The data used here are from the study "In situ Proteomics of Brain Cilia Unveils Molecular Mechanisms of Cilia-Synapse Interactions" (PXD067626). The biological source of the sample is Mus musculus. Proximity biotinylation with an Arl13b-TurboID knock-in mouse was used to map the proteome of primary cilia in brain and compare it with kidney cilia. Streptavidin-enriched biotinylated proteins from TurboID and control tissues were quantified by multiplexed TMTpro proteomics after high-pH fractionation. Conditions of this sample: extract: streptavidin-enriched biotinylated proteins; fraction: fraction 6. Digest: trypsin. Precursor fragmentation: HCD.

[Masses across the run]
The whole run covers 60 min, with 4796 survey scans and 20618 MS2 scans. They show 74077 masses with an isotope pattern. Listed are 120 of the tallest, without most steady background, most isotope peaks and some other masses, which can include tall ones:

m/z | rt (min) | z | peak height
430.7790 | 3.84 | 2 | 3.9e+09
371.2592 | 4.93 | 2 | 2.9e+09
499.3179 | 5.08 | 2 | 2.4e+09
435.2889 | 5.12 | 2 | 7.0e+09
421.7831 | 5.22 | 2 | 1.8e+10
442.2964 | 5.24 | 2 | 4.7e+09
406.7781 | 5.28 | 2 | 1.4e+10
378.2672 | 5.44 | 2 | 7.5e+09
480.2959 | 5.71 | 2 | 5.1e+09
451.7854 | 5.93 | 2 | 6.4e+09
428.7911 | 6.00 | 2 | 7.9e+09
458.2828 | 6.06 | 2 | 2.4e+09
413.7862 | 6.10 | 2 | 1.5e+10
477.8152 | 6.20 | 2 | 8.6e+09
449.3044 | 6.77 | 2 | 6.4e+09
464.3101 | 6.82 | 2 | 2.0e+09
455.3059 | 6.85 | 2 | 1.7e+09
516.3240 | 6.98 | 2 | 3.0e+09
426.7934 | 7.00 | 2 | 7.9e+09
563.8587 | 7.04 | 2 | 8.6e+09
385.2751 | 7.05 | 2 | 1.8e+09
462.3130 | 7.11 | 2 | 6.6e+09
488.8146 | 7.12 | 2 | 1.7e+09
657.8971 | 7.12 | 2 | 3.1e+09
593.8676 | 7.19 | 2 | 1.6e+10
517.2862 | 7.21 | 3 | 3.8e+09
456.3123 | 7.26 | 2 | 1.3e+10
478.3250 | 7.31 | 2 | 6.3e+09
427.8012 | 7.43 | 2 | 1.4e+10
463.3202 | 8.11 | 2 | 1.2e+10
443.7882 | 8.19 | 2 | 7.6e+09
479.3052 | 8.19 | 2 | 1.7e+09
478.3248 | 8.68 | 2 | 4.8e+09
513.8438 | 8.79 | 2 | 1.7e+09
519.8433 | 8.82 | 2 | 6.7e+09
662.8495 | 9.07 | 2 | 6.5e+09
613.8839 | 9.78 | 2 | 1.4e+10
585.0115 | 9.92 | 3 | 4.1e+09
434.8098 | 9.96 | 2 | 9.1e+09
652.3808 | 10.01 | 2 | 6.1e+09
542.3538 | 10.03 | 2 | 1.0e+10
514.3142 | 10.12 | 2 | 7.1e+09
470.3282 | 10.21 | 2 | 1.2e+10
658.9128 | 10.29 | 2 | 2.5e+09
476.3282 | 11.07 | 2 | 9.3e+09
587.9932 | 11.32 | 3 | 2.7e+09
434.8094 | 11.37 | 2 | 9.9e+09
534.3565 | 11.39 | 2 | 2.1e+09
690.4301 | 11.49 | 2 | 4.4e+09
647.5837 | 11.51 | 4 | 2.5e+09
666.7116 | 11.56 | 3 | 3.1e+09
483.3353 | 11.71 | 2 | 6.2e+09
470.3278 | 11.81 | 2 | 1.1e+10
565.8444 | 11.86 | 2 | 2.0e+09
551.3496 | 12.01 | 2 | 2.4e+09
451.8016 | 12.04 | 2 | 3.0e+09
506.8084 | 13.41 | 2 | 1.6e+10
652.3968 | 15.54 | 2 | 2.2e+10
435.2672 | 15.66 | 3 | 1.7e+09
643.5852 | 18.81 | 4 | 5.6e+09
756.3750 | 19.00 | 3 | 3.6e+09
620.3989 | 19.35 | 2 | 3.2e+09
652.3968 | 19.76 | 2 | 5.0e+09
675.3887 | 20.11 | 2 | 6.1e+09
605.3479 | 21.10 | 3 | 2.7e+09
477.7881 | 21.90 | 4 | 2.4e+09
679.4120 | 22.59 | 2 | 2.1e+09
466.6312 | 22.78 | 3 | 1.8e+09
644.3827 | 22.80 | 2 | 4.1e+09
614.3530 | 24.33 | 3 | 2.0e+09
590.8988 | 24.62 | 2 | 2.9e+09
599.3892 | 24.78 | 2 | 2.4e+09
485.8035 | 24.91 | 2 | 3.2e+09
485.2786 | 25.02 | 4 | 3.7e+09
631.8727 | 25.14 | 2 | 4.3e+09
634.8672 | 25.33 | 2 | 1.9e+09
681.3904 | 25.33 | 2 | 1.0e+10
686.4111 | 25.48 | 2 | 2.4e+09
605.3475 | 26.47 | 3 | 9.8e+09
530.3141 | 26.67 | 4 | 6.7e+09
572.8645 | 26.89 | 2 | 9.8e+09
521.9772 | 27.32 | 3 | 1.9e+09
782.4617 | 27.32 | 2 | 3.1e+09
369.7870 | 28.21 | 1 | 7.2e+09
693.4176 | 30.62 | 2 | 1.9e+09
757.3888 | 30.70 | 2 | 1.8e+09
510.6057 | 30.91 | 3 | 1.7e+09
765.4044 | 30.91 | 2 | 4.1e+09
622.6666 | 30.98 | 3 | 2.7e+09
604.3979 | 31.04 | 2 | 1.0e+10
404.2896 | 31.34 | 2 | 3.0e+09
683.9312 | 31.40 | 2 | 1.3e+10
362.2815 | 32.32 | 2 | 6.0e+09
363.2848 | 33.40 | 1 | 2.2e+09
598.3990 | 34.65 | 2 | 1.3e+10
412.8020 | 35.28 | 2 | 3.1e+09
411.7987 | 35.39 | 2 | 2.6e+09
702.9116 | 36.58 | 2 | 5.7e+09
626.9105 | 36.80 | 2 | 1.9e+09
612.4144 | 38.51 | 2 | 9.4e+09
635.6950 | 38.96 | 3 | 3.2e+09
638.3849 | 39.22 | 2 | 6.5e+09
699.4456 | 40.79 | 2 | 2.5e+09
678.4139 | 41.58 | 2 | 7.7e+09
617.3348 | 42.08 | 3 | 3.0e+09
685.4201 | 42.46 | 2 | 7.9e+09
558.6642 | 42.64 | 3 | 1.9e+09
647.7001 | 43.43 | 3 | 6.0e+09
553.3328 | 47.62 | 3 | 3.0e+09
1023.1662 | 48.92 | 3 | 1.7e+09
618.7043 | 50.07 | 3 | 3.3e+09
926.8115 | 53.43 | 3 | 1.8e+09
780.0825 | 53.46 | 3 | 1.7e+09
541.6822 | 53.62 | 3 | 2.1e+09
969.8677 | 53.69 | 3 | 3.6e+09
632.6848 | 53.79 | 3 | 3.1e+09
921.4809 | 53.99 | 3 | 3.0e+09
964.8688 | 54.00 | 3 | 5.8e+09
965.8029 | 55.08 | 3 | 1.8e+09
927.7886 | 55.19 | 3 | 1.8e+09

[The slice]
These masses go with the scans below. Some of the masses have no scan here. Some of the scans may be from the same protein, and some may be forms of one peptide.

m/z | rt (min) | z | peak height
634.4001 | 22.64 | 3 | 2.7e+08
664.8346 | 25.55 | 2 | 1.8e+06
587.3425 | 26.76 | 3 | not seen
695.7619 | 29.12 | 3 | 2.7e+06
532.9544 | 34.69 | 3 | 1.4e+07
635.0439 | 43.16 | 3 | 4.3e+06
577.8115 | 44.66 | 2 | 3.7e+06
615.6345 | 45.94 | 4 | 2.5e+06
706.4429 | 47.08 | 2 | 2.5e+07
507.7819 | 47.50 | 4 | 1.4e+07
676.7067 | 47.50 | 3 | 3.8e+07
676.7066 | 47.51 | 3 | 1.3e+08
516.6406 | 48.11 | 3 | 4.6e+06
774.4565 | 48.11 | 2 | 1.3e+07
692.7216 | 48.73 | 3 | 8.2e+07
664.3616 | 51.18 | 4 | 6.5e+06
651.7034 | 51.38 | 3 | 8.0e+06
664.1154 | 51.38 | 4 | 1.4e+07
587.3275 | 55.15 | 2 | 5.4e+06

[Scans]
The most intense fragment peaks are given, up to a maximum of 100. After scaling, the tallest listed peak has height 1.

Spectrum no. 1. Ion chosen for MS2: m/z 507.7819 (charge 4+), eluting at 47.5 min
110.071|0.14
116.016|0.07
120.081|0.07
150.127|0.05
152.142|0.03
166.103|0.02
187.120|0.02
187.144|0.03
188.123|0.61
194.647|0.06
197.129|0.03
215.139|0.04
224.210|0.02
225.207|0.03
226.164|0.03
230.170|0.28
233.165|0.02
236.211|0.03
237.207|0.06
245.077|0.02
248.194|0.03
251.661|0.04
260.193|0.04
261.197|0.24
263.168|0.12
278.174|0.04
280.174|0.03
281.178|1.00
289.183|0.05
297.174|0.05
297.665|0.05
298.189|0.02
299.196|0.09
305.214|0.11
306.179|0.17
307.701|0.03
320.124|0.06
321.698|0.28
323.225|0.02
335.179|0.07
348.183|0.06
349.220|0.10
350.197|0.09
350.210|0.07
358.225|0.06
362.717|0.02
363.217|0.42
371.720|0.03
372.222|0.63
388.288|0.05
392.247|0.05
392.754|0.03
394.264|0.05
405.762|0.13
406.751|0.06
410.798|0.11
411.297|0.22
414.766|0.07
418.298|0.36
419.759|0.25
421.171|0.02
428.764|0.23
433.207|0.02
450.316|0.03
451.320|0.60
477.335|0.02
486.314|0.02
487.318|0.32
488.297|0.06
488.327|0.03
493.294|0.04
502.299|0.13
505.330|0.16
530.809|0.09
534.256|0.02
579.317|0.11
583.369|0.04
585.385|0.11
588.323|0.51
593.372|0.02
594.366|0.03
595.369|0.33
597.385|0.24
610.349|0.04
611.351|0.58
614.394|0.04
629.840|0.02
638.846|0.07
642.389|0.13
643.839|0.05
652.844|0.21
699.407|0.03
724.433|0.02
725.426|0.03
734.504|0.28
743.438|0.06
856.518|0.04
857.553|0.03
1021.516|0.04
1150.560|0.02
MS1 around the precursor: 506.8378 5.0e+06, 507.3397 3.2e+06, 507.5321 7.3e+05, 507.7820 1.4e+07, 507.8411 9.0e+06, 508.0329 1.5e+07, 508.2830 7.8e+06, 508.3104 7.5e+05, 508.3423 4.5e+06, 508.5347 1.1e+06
Assigned peaks: y1 +K(tmtpro) 451.320, y1(2+) 226.164, y2 +C(cam) 611.351, y2(2+) 306.179, y3 +L 724.433, y3(2+) 362.717, b1 +(tmtpro)-S 392.247, b2 +L 505.330, b3 +H 642.389, b3(2+) 321.698, b4 +T 743.438, b4(2+) 372.222, b5 +L 856.518, b5(2+) 428.764, b6(2+) +F 502.299, b7(2+) +G 530.809, b8(2+) +D 588.323, b9(2+) +E 652.844, y2-NH3(2+) 297.665, b2-H2O 487.318, b4-H2O 725.426, b4-H2O(2+) 363.217, b5-H2O(2+) 419.759, b6-H2O(2+) 493.294, b8-H2O(2+) 579.317, b9-H2O(2+) 643.839, a2 477.335, a3 614.394, internal TL-CO 187.144, internal TL-H2O 197.129, internal TL 215.139, internal DE 245.077, internal FGD 320.124, internal LFGD 433.207, immonium H 110.071, immonium F 120.081, whole tag 305.214
Match: (tmtpro)-SLHTLFGDELC(cam)K(tmtpro)
Posterior probability: 0.99
Source protein: Albumin (ALB, P02769, Bos taurus), a common contaminant

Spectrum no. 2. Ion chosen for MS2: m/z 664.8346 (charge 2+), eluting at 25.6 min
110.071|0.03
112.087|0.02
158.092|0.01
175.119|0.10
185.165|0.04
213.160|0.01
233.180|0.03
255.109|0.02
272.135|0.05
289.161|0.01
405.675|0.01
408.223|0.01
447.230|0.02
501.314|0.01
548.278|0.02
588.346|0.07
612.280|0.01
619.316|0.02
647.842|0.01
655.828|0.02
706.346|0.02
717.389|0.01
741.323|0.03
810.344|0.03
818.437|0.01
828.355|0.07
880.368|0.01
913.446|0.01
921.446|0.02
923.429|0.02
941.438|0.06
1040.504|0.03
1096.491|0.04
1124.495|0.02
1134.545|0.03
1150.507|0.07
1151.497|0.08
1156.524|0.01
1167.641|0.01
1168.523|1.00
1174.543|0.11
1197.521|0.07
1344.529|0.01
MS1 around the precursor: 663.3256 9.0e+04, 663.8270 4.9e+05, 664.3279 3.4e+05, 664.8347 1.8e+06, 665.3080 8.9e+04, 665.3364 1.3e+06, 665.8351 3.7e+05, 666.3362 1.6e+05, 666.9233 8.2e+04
Assigned peaks: y1 +R 175.119, y2 +N 289.161, y4 +LV 501.314, y5 +S 588.346, y6 +E 717.389, y7 +T 818.437, y8 +C 921.446, b1 +(tmtpro)-C 408.223, b3 +CT 612.280, b4 +E 741.323, b5 +S 828.355, b6 +L 941.438, b7 +V 1040.504, y1-NH3 158.092, y2-NH3 272.135, b5-H2O 810.344, b6-H2O 923.429, a6 913.446, precursor-H2O(2+) 655.828, immonium R-NH3 112.087
Match: (tmtpro)-CCTESLVNR
Posterior probability: 0.99
Source protein: Albumin (ALB, P02769, Bos taurus), a common contaminant

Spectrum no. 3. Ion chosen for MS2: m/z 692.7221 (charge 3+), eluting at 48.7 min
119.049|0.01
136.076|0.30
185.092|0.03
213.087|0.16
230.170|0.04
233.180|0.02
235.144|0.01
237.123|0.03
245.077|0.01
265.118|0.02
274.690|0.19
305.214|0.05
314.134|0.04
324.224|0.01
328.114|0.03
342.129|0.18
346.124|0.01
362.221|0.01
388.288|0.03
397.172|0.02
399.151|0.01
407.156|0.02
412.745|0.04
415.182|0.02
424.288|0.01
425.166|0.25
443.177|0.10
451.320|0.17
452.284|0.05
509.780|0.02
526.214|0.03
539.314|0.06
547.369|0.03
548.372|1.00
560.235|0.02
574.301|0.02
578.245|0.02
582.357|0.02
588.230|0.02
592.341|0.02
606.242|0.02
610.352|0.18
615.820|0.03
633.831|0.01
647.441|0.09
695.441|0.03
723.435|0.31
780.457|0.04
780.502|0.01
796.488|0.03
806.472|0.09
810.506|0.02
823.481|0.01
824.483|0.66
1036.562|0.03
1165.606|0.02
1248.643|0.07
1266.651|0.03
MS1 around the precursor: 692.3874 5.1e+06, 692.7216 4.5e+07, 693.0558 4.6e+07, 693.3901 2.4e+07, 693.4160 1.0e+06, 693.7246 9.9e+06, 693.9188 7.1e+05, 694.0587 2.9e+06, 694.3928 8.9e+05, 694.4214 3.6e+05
Assigned peaks: y1 +K(tmtpro) 451.320, y2 +P 548.372, y2(2+) 274.690, y3 +V 647.441, y3(2+) 324.224, y4 +Y 810.506, b1 +(tmtpro)-F 452.284, b2 +S 539.314, b3 +A 610.352, b4 +L 723.435, b5 +T 824.483, b7 +PD 1036.562, b8 +E 1165.606, b9 +T 1266.651, b3-H2O 592.341, b5-H2O 806.472, b9-H2O 1248.643, a1 424.288, a3 582.357, a4 695.441, a5 796.488, internal PD-CO 185.092, internal PD 213.087, internal TY-CO 237.123, internal DE 245.077, internal TY 265.118, internal TPD 314.134, internal DET-H2O 328.114, internal PDE 342.129, internal DET 346.124, internal TPDE 443.177, internal PDETY 606.242, immonium Y 136.076, whole tag 305.214
Match: (tmtpro)-FSALTPDETYVPK(tmtpro)
Posterior probability: 0.99
Source protein: Albumin (ALB, P02769, Bos taurus), a common contaminant

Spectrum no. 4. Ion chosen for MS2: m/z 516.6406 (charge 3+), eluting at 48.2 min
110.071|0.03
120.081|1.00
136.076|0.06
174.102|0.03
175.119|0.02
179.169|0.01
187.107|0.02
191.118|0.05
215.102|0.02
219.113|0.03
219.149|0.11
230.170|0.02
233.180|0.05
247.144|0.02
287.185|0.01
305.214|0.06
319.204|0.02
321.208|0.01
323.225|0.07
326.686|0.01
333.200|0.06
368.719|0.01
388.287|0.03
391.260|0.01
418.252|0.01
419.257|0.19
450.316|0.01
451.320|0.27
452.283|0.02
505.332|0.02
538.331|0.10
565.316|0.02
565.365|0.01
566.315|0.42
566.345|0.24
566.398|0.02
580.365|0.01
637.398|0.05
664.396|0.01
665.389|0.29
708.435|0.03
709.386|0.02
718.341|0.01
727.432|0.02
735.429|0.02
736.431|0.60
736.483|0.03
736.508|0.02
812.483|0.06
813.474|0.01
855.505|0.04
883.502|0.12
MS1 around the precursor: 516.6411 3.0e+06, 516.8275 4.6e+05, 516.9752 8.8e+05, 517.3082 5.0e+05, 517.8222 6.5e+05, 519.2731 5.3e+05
Assigned peaks: y1 +K(tmtpro) 451.320, y2 +D 566.345, y4 +FV 812.483, b1 +(tmtpro)-N 419.257, b3 +FV 665.389, b4 +A 736.431, b5 +F 883.502, a1 391.260, a2 538.331, a3 637.398, a4 708.435, a5 855.505, internal VD-CO 187.107, internal AF-CO 191.118, internal VD 215.102, internal AF 219.113, internal FV-CO 219.149, internal FV 247.144, immonium F 120.081, whole tag 305.214
Match: (tmtpro)-NFVAFVDK(tmtpro)
Posterior probability: 0.99
Source protein: Albumin (ALB, P02769, Bos taurus), a common contaminant

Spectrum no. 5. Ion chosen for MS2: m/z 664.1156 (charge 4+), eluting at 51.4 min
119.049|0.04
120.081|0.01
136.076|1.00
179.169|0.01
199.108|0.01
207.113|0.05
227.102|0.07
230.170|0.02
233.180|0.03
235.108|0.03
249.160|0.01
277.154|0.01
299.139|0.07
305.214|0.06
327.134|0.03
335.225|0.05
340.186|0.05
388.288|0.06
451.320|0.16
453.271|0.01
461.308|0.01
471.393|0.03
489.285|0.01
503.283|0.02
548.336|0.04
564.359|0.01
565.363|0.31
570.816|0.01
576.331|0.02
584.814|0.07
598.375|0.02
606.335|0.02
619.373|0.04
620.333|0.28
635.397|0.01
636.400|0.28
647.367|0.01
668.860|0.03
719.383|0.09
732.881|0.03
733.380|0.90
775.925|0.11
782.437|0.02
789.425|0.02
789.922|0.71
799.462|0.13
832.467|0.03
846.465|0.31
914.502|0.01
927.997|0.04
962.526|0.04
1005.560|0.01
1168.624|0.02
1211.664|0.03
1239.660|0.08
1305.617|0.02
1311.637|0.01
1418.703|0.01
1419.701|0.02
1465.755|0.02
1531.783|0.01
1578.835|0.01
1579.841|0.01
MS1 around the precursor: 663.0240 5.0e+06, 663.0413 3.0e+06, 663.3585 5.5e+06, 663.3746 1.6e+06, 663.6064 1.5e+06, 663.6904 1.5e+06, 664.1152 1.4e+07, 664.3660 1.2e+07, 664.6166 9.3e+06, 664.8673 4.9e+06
Assigned peaks: y1 +K(tmtpro) 451.320, y2 +N 565.363, y3 +A 636.400, y4 +Y 799.462, y5 +Y 962.526, b2 +(tmtpro)-RH 598.375, b5 +PYF 1005.560, b5(2+) 503.283, b6 +Y 1168.624, b6(2+) 584.814, b7 +A 1239.660, b7(2+) 620.333, b8(2+) +P 668.860, b9 +E 1465.755, b9(2+) 733.380, b10 +L 1578.835, b10(2+) 789.922, b11(2+) +L 846.465, b12(2+) +Y 927.997, y2-NH3 548.336, y3-NH3 619.373, y4-NH3 782.437, a7 1211.664, internal PE-CO 199.108, internal YA-CO 207.113, internal PE 227.102, internal YA 235.108, internal LY-CO 249.160, internal LY 277.154, internal YY-CO 299.139, internal YY 327.134, internal PEL 340.186, internal PELL 453.271, immonium F 120.081, immonium Y 136.076, whole tag 305.214, b10 isotope 1579.841
Match: (tmtpro)-RHPYFYAPELLYYANK(tmtpro)
Posterior probability: 0.99
Source protein: Albumin (ALB, P02769, Bos taurus), a common contaminant

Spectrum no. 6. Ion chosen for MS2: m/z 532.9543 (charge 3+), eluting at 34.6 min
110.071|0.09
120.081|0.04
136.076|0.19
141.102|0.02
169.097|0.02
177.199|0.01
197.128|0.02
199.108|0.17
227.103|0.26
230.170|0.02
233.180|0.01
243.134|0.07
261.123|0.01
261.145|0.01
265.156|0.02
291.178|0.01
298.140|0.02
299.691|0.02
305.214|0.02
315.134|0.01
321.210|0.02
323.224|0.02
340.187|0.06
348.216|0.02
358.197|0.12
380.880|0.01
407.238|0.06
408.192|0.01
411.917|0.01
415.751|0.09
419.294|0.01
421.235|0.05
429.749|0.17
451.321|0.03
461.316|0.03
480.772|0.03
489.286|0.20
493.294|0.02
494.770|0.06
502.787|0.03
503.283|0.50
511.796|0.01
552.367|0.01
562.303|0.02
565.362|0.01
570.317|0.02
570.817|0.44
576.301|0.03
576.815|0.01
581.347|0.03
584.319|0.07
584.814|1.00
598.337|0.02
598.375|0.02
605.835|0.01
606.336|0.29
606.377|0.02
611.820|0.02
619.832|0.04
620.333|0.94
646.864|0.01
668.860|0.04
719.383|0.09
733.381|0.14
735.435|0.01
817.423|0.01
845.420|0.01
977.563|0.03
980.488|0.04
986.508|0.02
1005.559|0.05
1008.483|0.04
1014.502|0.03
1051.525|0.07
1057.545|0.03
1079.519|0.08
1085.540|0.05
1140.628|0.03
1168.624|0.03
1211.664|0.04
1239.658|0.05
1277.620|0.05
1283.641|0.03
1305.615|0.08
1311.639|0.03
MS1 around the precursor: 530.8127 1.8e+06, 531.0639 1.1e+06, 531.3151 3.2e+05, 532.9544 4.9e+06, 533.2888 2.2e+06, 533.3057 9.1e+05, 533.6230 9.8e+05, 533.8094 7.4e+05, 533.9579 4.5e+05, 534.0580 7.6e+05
Compared with scan 5, the neutral mass is about 1056.59 Da lighter. The peaks in common include that scan's b5, b5(2+), b6, b6(2+), b7, b7(2+), b8(2+) and b9(2+).
Assigned peaks: y2 +EL 261.145, y3 +P 358.197, b1 +(tmtpro)-R 461.316, b2 +H 598.375, b2(2+) 299.691, b3(2+) +P 348.216, b4(2+) +Y 429.749, b5 +F 1005.559, b5(2+) 503.283, b6 +Y 1168.624, b6(2+) 584.814, b7 +A 1239.658, b7(2+) 620.333, b8(2+) +P 668.860, b9(2+) +E 733.381, y2-H2O 243.134, y3-H2O 340.187, b2-NH3 581.347, b2-NH3(2+) 291.178, b4-NH3(2+) 421.235, b5-NH3(2+) 494.770, b6-NH3(2+) 576.301, b7-NH3(2+) 611.820, a5 977.563, a6 1140.628, a7 1211.664, internal AP-CO 141.102, internal AP 169.097, internal PE-CO 199.108, internal PE 227.103, internal PY 261.123, internal APE 298.140, internal PYF 408.192, immonium H 110.071, immonium F 120.081, immonium Y 136.076, whole tag 305.214
Match: (tmtpro)-RHPYFYAPEL
Posterior probability: 0.99
Source protein: Albumin (ALB, P02769, Bos taurus), a common contaminant

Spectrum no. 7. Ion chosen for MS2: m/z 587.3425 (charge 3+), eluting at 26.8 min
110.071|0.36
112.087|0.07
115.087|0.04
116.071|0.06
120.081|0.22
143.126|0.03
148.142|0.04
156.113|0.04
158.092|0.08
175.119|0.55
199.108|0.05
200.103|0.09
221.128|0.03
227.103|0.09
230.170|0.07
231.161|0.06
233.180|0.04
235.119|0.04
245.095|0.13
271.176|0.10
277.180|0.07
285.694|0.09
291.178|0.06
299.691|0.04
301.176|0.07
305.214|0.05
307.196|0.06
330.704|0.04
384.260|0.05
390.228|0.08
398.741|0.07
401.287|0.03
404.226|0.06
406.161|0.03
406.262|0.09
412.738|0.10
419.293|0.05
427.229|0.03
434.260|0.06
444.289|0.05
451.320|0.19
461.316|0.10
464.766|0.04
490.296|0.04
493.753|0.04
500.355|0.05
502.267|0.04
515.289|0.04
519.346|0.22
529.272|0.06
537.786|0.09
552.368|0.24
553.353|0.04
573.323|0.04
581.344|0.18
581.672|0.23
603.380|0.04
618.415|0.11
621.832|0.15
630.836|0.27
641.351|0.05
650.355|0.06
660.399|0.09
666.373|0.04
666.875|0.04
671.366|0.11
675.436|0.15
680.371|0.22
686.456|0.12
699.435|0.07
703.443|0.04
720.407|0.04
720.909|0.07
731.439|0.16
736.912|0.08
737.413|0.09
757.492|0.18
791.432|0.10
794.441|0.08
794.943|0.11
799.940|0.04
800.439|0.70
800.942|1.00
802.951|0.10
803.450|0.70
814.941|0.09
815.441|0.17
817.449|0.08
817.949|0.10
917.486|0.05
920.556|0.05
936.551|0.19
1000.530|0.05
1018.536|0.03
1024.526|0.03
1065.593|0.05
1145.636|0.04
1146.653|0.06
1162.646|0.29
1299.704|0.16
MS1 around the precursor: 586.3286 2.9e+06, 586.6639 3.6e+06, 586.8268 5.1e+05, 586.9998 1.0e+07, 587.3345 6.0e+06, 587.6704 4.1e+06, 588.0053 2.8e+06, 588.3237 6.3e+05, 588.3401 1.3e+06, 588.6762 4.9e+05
Assigned peaks: nothing assigned
Match: unidentified

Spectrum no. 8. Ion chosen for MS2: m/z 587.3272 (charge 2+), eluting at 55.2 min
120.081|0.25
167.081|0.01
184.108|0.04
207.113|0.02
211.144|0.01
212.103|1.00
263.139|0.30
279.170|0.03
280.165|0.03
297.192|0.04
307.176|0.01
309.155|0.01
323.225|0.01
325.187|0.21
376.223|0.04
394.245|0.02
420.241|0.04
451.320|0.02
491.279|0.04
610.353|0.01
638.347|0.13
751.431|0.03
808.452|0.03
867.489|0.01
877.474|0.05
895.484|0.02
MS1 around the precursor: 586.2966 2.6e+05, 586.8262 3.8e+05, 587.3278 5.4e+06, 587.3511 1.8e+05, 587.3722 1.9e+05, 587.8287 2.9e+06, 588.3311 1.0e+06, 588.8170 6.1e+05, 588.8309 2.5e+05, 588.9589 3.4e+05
Assigned peaks: y2 +FL 279.170, b1 +(tmtpro)-D 420.241, b2 +A 491.279, b3 +F 638.347, b4 +L 751.431, b5 +G 808.452, b6 +S 895.484, b6-H2O 877.474, a3 610.353, a6 867.489, immonium F 120.081
Match: (tmtpro)-DAFLGSFL
Posterior probability: 0.99
Source protein: Albumin (ALB, P02769, Bos taurus), a common contaminant

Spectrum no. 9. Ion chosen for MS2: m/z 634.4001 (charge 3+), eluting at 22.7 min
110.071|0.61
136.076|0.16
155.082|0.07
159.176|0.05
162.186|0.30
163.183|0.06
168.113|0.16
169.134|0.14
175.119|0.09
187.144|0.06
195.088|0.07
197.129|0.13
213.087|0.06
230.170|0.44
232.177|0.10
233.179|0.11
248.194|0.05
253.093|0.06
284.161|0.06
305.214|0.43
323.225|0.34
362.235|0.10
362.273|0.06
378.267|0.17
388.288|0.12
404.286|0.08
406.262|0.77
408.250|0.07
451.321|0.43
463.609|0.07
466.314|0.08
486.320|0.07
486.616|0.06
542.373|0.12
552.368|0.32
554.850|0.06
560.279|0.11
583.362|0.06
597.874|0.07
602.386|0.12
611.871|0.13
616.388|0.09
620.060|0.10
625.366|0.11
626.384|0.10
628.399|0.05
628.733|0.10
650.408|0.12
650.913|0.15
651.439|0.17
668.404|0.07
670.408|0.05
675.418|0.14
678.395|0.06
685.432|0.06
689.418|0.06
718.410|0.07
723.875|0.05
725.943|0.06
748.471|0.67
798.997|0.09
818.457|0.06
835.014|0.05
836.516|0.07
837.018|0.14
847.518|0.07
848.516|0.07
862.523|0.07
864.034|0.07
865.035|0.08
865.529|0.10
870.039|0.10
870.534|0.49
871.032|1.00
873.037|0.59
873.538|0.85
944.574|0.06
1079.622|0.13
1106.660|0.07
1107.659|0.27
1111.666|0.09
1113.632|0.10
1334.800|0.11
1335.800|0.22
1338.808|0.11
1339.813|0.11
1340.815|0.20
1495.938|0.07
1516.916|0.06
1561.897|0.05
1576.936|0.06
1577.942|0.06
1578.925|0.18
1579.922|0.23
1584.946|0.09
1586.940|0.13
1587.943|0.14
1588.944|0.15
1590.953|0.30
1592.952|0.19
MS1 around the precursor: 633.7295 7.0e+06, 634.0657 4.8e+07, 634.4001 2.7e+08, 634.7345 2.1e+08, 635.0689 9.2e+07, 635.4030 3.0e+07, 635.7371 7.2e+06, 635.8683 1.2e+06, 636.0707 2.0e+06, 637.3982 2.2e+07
Assigned peaks: y1 +K(tmtpro) 451.321, y2 +T 552.368, y3 +V 651.439, y4(2+) +K(tmtpro) 542.373, y6(2+) +SE 650.408, y8 +PV 1495.938, y8(2+) 748.471, b1 +(tmtpro)-T 406.262, b3 +PV 602.386, b4 +S 689.418, b5 +E 818.457, b7(2+) +K(tmtpro)V 675.418, b8(2+) +T 725.943, a1 378.267, precursor-H2O(3+) 628.399, internal PVS 284.161, internal PVSEK(tmtpro)V 944.574, whole tag 305.214, precursor-H2O(3+) isotope 628.733, y6(2+) isotope 650.913
Match: (tmtpro)-TPVSEK(tmtpro)VTK(tmtpro)
Posterior probability: 0.99
Source protein: Albumin (ALB, P02769, Bos taurus), a common contaminant

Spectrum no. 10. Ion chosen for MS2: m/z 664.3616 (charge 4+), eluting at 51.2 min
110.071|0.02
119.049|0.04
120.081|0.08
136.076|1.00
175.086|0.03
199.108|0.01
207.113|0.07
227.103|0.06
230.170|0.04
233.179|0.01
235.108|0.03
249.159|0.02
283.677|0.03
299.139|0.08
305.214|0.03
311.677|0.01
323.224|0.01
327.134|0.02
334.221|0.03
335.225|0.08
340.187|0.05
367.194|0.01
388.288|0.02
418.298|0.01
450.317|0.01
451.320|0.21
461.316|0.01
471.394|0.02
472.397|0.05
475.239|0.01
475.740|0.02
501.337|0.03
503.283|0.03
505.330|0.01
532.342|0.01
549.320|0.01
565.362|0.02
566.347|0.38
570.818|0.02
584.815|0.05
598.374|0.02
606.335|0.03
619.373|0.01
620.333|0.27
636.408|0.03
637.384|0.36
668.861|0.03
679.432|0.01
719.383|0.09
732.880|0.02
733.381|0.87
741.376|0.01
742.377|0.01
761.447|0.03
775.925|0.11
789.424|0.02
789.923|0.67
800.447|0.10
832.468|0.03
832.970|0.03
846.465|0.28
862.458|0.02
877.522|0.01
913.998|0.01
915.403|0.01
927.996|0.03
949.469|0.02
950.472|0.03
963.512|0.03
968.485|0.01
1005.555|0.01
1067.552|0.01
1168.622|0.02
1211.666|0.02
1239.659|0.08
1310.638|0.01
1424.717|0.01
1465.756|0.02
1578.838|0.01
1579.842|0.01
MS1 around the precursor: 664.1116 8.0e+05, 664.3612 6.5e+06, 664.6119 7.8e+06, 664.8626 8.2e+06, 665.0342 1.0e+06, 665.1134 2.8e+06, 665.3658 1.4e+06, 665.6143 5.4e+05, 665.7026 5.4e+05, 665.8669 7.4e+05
Compared with scan 5, this peptide measures about 0.98 Da heavier. The peaks in common include that scan's b8(2+), b9, b9(2+), b10, b10(2+), b11(2+), b12(2+) and y1. Shifted by that mass: scan 5's y2 to 566.347, y3 to 637.384, y4 to 800.447, y5 to 963.512.
Assigned peaks: y1 +K(tmtpro) 451.320, y2 +N(deam) 566.347, y2(2+) 283.677, y3 +A 637.384, y4 +Y 800.447, y5 +Y 963.512, b1 +(tmtpro)-R 461.316, b2 +H 598.374, b5 +PYF 1005.555, b5(2+) 503.283, b6 +Y 1168.622, b6(2+) 584.815, b7 +A 1239.659, b7(2+) 620.333, b8(2+) +P 668.861, b9 +E 1465.756, b9(2+) 733.381, b10 +L 1578.838, b10(2+) 789.923, b11(2+) +L 846.465, b12(2+) +Y 927.996, y2-NH3 549.320, y3-H2O 619.373, a7 1211.666, internal PE-CO 199.108, internal YA-CO 207.113, internal PE 227.103, internal YA 235.108, internal YY-CO 299.139, internal YY 327.134, internal PEL 340.187, immonium H 110.071, immonium F 120.081, immonium Y 136.076, whole tag 305.214, b10 isotope 1579.842
Match: (tmtpro)-RHPYFYAPELLYYAN(deam)K(tmtpro)
Posterior probability: 0.99
Source protein: Albumin (ALB, P02769, Bos taurus), a common contaminant

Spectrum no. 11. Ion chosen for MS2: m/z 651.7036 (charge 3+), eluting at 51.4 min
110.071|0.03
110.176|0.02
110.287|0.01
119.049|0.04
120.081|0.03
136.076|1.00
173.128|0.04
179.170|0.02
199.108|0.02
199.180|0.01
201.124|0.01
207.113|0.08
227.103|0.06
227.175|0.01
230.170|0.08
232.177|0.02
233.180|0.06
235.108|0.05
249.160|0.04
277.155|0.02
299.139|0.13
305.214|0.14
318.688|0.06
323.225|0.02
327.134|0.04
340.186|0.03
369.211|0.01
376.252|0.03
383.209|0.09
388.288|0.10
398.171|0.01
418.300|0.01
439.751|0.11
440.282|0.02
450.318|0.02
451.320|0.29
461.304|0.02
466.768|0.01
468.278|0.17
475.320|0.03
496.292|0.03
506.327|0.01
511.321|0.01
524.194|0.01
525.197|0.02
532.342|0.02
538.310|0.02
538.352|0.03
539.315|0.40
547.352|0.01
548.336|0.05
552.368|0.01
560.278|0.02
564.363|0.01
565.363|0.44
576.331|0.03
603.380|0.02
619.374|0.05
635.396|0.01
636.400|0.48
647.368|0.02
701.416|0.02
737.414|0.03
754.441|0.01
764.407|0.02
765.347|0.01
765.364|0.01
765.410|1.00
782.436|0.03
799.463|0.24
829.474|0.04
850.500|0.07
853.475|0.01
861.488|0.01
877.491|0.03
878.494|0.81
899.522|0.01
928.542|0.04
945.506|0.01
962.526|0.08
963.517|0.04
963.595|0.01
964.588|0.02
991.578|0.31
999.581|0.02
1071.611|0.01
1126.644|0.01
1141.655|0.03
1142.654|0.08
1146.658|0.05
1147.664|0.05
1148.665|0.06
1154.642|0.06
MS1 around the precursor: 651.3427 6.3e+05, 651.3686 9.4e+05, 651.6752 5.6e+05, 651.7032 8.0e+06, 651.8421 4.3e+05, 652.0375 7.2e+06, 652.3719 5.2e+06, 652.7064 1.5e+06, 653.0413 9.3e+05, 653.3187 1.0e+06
Against scan 5, the neutral mass is about 700.34 Da lighter. The two peak together, so the shorter may have broken off the longer in the ion source. Recurring here: scan 5's y1, y2, y3, y4 and y5. Moved by the same mass: that scan's b6 to 468.278 (b1 here), b7 to 539.315 (b2 here), b9 to 765.410 (b4 here), b10 to 878.494 (b5 here).
Assigned peaks: y1 +K(tmtpro) 451.320, y2 +N 565.363, y3 +A 636.400, y4 +Y 799.463, y5 +Y 962.526, y6(2+) +L 538.310, b1 +(tmtpro)-Y 468.278, b2 +A 539.315, b4 +PE 765.410, b5 +L 878.494, b6 +L 991.578, b7 +Y 1154.642, y2-H2O 547.352, y2-NH3 548.336, y3-NH3 619.374, y4-NH3 782.436, y5-NH3 945.506, a1 440.282, a2 511.321, a4 737.414, a5 850.500, a7 1126.644, internal PE-CO 199.108, internal LL-CO 199.180, internal YA-CO 207.113, internal PE 227.103, internal LL 227.175, internal YA 235.108, internal LY-CO 249.160, internal LY 277.155, internal YY-CO 299.139, internal YY 327.134, internal PEL 340.186, internal YYA 398.171, immonium Y 136.076, whole tag 305.214
Match: (tmtpro)-YAPELLYYANK(tmtpro)
Posterior probability: 0.99
Source protein: Albumin (ALB, P02769, Bos taurus), a common contaminant

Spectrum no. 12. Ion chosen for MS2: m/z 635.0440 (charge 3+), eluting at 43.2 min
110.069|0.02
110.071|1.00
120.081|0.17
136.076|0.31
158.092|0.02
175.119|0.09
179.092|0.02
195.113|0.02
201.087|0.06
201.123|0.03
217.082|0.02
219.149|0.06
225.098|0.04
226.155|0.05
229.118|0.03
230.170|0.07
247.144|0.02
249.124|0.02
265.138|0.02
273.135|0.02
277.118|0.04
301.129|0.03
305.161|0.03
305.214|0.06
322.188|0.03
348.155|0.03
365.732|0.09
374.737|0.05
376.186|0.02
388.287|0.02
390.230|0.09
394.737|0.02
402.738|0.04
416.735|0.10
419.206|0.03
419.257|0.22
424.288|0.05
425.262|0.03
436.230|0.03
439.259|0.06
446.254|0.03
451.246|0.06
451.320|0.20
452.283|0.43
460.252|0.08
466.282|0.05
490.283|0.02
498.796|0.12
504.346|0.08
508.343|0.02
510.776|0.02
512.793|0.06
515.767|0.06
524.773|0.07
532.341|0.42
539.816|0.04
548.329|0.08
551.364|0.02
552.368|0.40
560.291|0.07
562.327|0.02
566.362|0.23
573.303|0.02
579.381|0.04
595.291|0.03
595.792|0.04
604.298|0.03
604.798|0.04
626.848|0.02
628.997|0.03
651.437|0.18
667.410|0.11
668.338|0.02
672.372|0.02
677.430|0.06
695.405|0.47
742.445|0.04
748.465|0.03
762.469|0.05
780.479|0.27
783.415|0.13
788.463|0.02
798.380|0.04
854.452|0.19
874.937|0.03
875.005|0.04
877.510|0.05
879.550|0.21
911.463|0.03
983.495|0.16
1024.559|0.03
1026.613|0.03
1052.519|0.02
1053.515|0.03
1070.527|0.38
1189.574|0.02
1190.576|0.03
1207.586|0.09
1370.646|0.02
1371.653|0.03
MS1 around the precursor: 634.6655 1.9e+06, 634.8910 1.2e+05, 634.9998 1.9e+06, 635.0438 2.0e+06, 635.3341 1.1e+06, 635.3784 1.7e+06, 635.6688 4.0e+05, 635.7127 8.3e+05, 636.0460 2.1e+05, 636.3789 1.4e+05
Assigned peaks: y1 +K(tmtpro) 451.320, y2 +T 552.368, y3 +V 651.437, y4 +E 780.479, y5 +V 879.550, y6 +F 1026.613, b3 +FPK(tmtpro) 677.430, b4 +A 748.465, b4(2+) 374.737, b5 +E 877.510, b5(2+) 439.259, b6(2+) +F 512.793, b7(2+) +V 562.327, b8(2+) +E 626.848, y4-H2O 762.469, b4-H2O(2+) 365.732, internal AEF 348.155, internal EFV 376.186, immonium F 120.081, whole tag 305.214
Match: FPK(tmtpro)AEFVEVTK(tmtpro)
Posterior probability: 0.99
Source protein: Albumin (ALB, P02769, Bos taurus), a common contaminant

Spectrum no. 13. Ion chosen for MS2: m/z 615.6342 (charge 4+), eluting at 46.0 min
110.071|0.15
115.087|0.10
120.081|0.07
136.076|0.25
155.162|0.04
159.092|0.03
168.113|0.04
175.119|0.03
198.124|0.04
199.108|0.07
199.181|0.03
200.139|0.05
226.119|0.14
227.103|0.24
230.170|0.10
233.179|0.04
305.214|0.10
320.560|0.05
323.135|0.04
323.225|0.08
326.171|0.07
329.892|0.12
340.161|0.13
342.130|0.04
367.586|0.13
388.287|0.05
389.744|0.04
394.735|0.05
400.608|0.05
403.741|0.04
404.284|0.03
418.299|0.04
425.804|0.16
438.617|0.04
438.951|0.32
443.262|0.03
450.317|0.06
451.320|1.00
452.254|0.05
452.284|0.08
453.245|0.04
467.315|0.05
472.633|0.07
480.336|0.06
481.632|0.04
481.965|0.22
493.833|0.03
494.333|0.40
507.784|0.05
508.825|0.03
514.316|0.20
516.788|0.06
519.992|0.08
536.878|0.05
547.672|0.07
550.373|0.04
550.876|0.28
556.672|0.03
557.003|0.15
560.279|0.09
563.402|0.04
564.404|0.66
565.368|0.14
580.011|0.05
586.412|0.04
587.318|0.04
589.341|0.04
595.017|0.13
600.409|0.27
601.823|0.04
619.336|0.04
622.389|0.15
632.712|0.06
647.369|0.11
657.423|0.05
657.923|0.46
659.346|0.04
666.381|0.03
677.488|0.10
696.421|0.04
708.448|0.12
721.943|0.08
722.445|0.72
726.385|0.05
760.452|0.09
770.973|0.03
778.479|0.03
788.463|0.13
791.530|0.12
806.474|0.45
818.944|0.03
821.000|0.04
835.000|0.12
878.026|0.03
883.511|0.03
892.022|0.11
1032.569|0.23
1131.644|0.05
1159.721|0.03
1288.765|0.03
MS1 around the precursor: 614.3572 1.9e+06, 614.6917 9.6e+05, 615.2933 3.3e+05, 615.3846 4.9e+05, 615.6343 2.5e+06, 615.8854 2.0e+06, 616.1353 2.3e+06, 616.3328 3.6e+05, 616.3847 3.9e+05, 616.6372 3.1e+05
Assigned peaks: y1 +K(tmtpro) 451.320, y2 +I 564.404, y3 +L 677.488, y4 +N 791.530, y6(2+) +PQ 508.825, b1 +(tmtpro)-L 418.299, b2(2+) +K(tmtpro) 425.804, b3(2+) +H 494.333, b3(3+) 329.892, b4(2+) +L 550.876, b4(3+) 367.586, b5(2+) +V 600.409, b5(3+) 400.608, b6(2+) +D 657.923, b6(3+) 438.951, b7(2+) +E 722.445, b7(3+) 481.965, b8(2+) +P 770.973, b8(3+) 514.316, b9(2+) +Q 835.000, b9(3+) 557.003, b10(2+) +N 892.022, b10(3+) 595.017, b11(3+) +L 632.712, b10-NH3(2+) 883.511, internal PQ-CO 198.124, internal EP-CO 199.108, internal PQ 226.119, internal EP 227.103, internal PQN 340.161, internal DEP 342.130, internal PQNL 453.245, immonium H 110.071, whole tag 305.214
Match: (tmtpro)-LK(tmtpro)HLVDEPQNLIK(tmtpro)
Posterior probability: 0.99
Source protein: Albumin (ALB, P02769, Bos taurus), a common contaminant

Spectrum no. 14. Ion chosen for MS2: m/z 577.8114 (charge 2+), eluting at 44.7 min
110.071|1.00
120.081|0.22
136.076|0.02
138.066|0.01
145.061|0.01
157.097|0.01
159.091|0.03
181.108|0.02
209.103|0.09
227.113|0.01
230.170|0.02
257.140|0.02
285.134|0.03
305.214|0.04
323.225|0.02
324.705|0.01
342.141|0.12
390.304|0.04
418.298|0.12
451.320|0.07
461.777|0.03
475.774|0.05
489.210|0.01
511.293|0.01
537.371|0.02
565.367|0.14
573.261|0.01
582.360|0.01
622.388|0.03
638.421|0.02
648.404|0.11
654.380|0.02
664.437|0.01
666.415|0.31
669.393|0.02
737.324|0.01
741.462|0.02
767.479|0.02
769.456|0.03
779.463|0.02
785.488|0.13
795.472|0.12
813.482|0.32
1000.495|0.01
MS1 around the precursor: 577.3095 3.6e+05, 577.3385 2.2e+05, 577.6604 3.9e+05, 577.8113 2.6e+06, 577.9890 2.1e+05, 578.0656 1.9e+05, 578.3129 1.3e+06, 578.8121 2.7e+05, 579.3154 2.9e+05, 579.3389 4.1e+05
Assigned peaks: y3 +HAD 342.141, y4 +F 489.210, y6 +FT 737.324, b1 +(tmtpro)-L 418.298, b2 +F 565.367, b3 +T 666.415, b4 +F 813.482, b5(2+) +H 475.774, b6(2+) +A 511.293, b3-H2O 648.404, b4-H2O 795.472, a1 390.304, a2 537.371, a3 638.421, a4 785.488, internal HA-CO 181.108, internal HA 209.103, internal FH-CO 257.140, internal FH 285.134, immonium H 110.071, immonium F 120.081, whole tag 305.214
Match: (tmtpro)-LFTFHAD
Posterior probability: 0.98
Source protein: Albumin (ALB, P02769, Bos taurus), a common contaminant

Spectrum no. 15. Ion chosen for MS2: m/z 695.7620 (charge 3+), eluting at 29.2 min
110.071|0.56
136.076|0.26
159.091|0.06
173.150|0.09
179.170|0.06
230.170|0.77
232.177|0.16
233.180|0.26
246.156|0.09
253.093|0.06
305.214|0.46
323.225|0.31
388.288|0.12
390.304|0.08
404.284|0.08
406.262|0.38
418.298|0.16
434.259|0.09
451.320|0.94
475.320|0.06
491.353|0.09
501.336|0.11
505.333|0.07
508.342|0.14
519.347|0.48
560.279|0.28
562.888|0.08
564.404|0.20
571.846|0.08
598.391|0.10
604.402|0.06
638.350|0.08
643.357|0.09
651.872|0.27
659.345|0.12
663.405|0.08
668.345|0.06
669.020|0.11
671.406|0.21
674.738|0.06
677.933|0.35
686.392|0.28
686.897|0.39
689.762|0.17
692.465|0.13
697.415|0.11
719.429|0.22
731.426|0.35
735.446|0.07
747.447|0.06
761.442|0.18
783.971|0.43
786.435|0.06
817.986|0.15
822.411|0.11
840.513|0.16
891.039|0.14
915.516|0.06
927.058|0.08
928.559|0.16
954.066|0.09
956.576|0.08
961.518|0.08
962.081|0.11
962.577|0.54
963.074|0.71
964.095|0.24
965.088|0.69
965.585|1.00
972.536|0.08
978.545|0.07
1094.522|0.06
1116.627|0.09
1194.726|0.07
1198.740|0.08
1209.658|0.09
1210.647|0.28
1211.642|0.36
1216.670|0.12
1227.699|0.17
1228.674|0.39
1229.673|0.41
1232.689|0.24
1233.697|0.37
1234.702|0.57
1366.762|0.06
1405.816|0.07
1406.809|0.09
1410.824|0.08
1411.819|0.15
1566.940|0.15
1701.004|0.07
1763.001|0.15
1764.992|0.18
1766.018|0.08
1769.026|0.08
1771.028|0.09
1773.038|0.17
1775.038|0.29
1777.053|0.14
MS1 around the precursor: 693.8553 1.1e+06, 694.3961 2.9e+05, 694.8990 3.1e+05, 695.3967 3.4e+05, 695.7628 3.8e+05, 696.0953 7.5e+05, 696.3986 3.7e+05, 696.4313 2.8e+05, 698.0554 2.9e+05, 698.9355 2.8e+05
Assigned peaks: y1 +K(tmtpro) 451.320, y2 +I 564.404, y3 +Q 692.465, y4(2+) +K(tmtpro) 562.888, y6(2+) +TE 677.933, y7(2+) +D 735.446, y8 +P 1566.940, y8(2+) 783.971, y9(2+) +L 840.513, b1 +(tmtpro)-T 406.262, b2 +L 519.347, b4 +PD 731.426, b6 +TE 961.518, b7(2+) +K(tmtpro) 697.415, b8(2+) +Q 761.442, b9(2+) +I 817.986, b2-H2O 501.336, b3-H2O 598.391, a2 491.353, precursor-H2O(3+) 689.762, internal TEK(tmtpro) 663.405, whole tag 305.214
Match: (tmtpro)-TLPDTEK(tmtpro)QIK(tmtpro)
Posterior probability: 0.99
Source protein: Albumin (ALB, P02769, Bos taurus), a common contaminant

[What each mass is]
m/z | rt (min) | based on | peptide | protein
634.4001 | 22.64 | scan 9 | (tmtpro)-TPVSEK(tmtpro)VTK(tmtpro) | ALB of Bos taurus, a contaminant
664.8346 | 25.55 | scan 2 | (tmtpro)-CCTESLVNR | ALB of Bos taurus, a contaminant
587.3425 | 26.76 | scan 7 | no label | -
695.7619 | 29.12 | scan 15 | (tmtpro)-TLPDTEK(tmtpro)QIK(tmtpro) | ALB of Bos taurus, a contaminant
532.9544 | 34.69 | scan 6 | (tmtpro)-RHPYFYAPEL | ALB of Bos taurus, a contaminant
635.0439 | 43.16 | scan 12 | FPK(tmtpro)AEFVEVTK(tmtpro) | ALB of Bos taurus, a contaminant
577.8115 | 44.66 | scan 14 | (tmtpro)-LFTFHAD | ALB of Bos taurus, a contaminant
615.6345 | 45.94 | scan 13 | (tmtpro)-LK(tmtpro)HLVDEPQNLIK(tmtpro) | ALB of Bos taurus, a contaminant
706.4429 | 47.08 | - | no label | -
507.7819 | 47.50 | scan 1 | (tmtpro)-SLHTLFGDELC(cam)K(tmtpro) | ALB of Bos taurus, a contaminant
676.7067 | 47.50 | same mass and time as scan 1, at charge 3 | (tmtpro)-SLHTLFGDELC(cam)K(tmtpro) | ALB of Bos taurus, a contaminant
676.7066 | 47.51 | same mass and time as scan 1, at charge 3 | (tmtpro)-SLHTLFGDELC(cam)K(tmtpro) | ALB of Bos taurus, a contaminant
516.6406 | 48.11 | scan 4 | (tmtpro)-NFVAFVDK(tmtpro) | ALB of Bos taurus, a contaminant
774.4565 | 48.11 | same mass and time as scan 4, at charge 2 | (tmtpro)-NFVAFVDK(tmtpro) | ALB of Bos taurus, a contaminant
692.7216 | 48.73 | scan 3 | (tmtpro)-FSALTPDETYVPK(tmtpro) | ALB of Bos taurus, a contaminant
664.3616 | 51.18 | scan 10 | (tmtpro)-RHPYFYAPELLYYAN(deam)K(tmtpro) | ALB of Bos taurus, a contaminant
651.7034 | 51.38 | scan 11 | (tmtpro)-YAPELLYYANK(tmtpro) | ALB of Bos taurus, a contaminant
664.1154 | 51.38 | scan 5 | (tmtpro)-RHPYFYAPELLYYANK(tmtpro) | ALB of Bos taurus, a contaminant
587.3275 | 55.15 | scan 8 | (tmtpro)-DAFLGSFL | ALB of Bos taurus, a contaminant

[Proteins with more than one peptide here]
- Scans 1, 2, 3, 4, 5, 6, 8, 9, 10, 11, 12, 13, 14 and 15: 13 peptides of Albumin (ALB, P02769, Bos taurus), a common contaminant. These scans cover residues 89-100, 168-183, 246-256, 347-354, 400-412, 490-507, 511-523, 529-535, 538-547 and 573-580 of its 607 residues.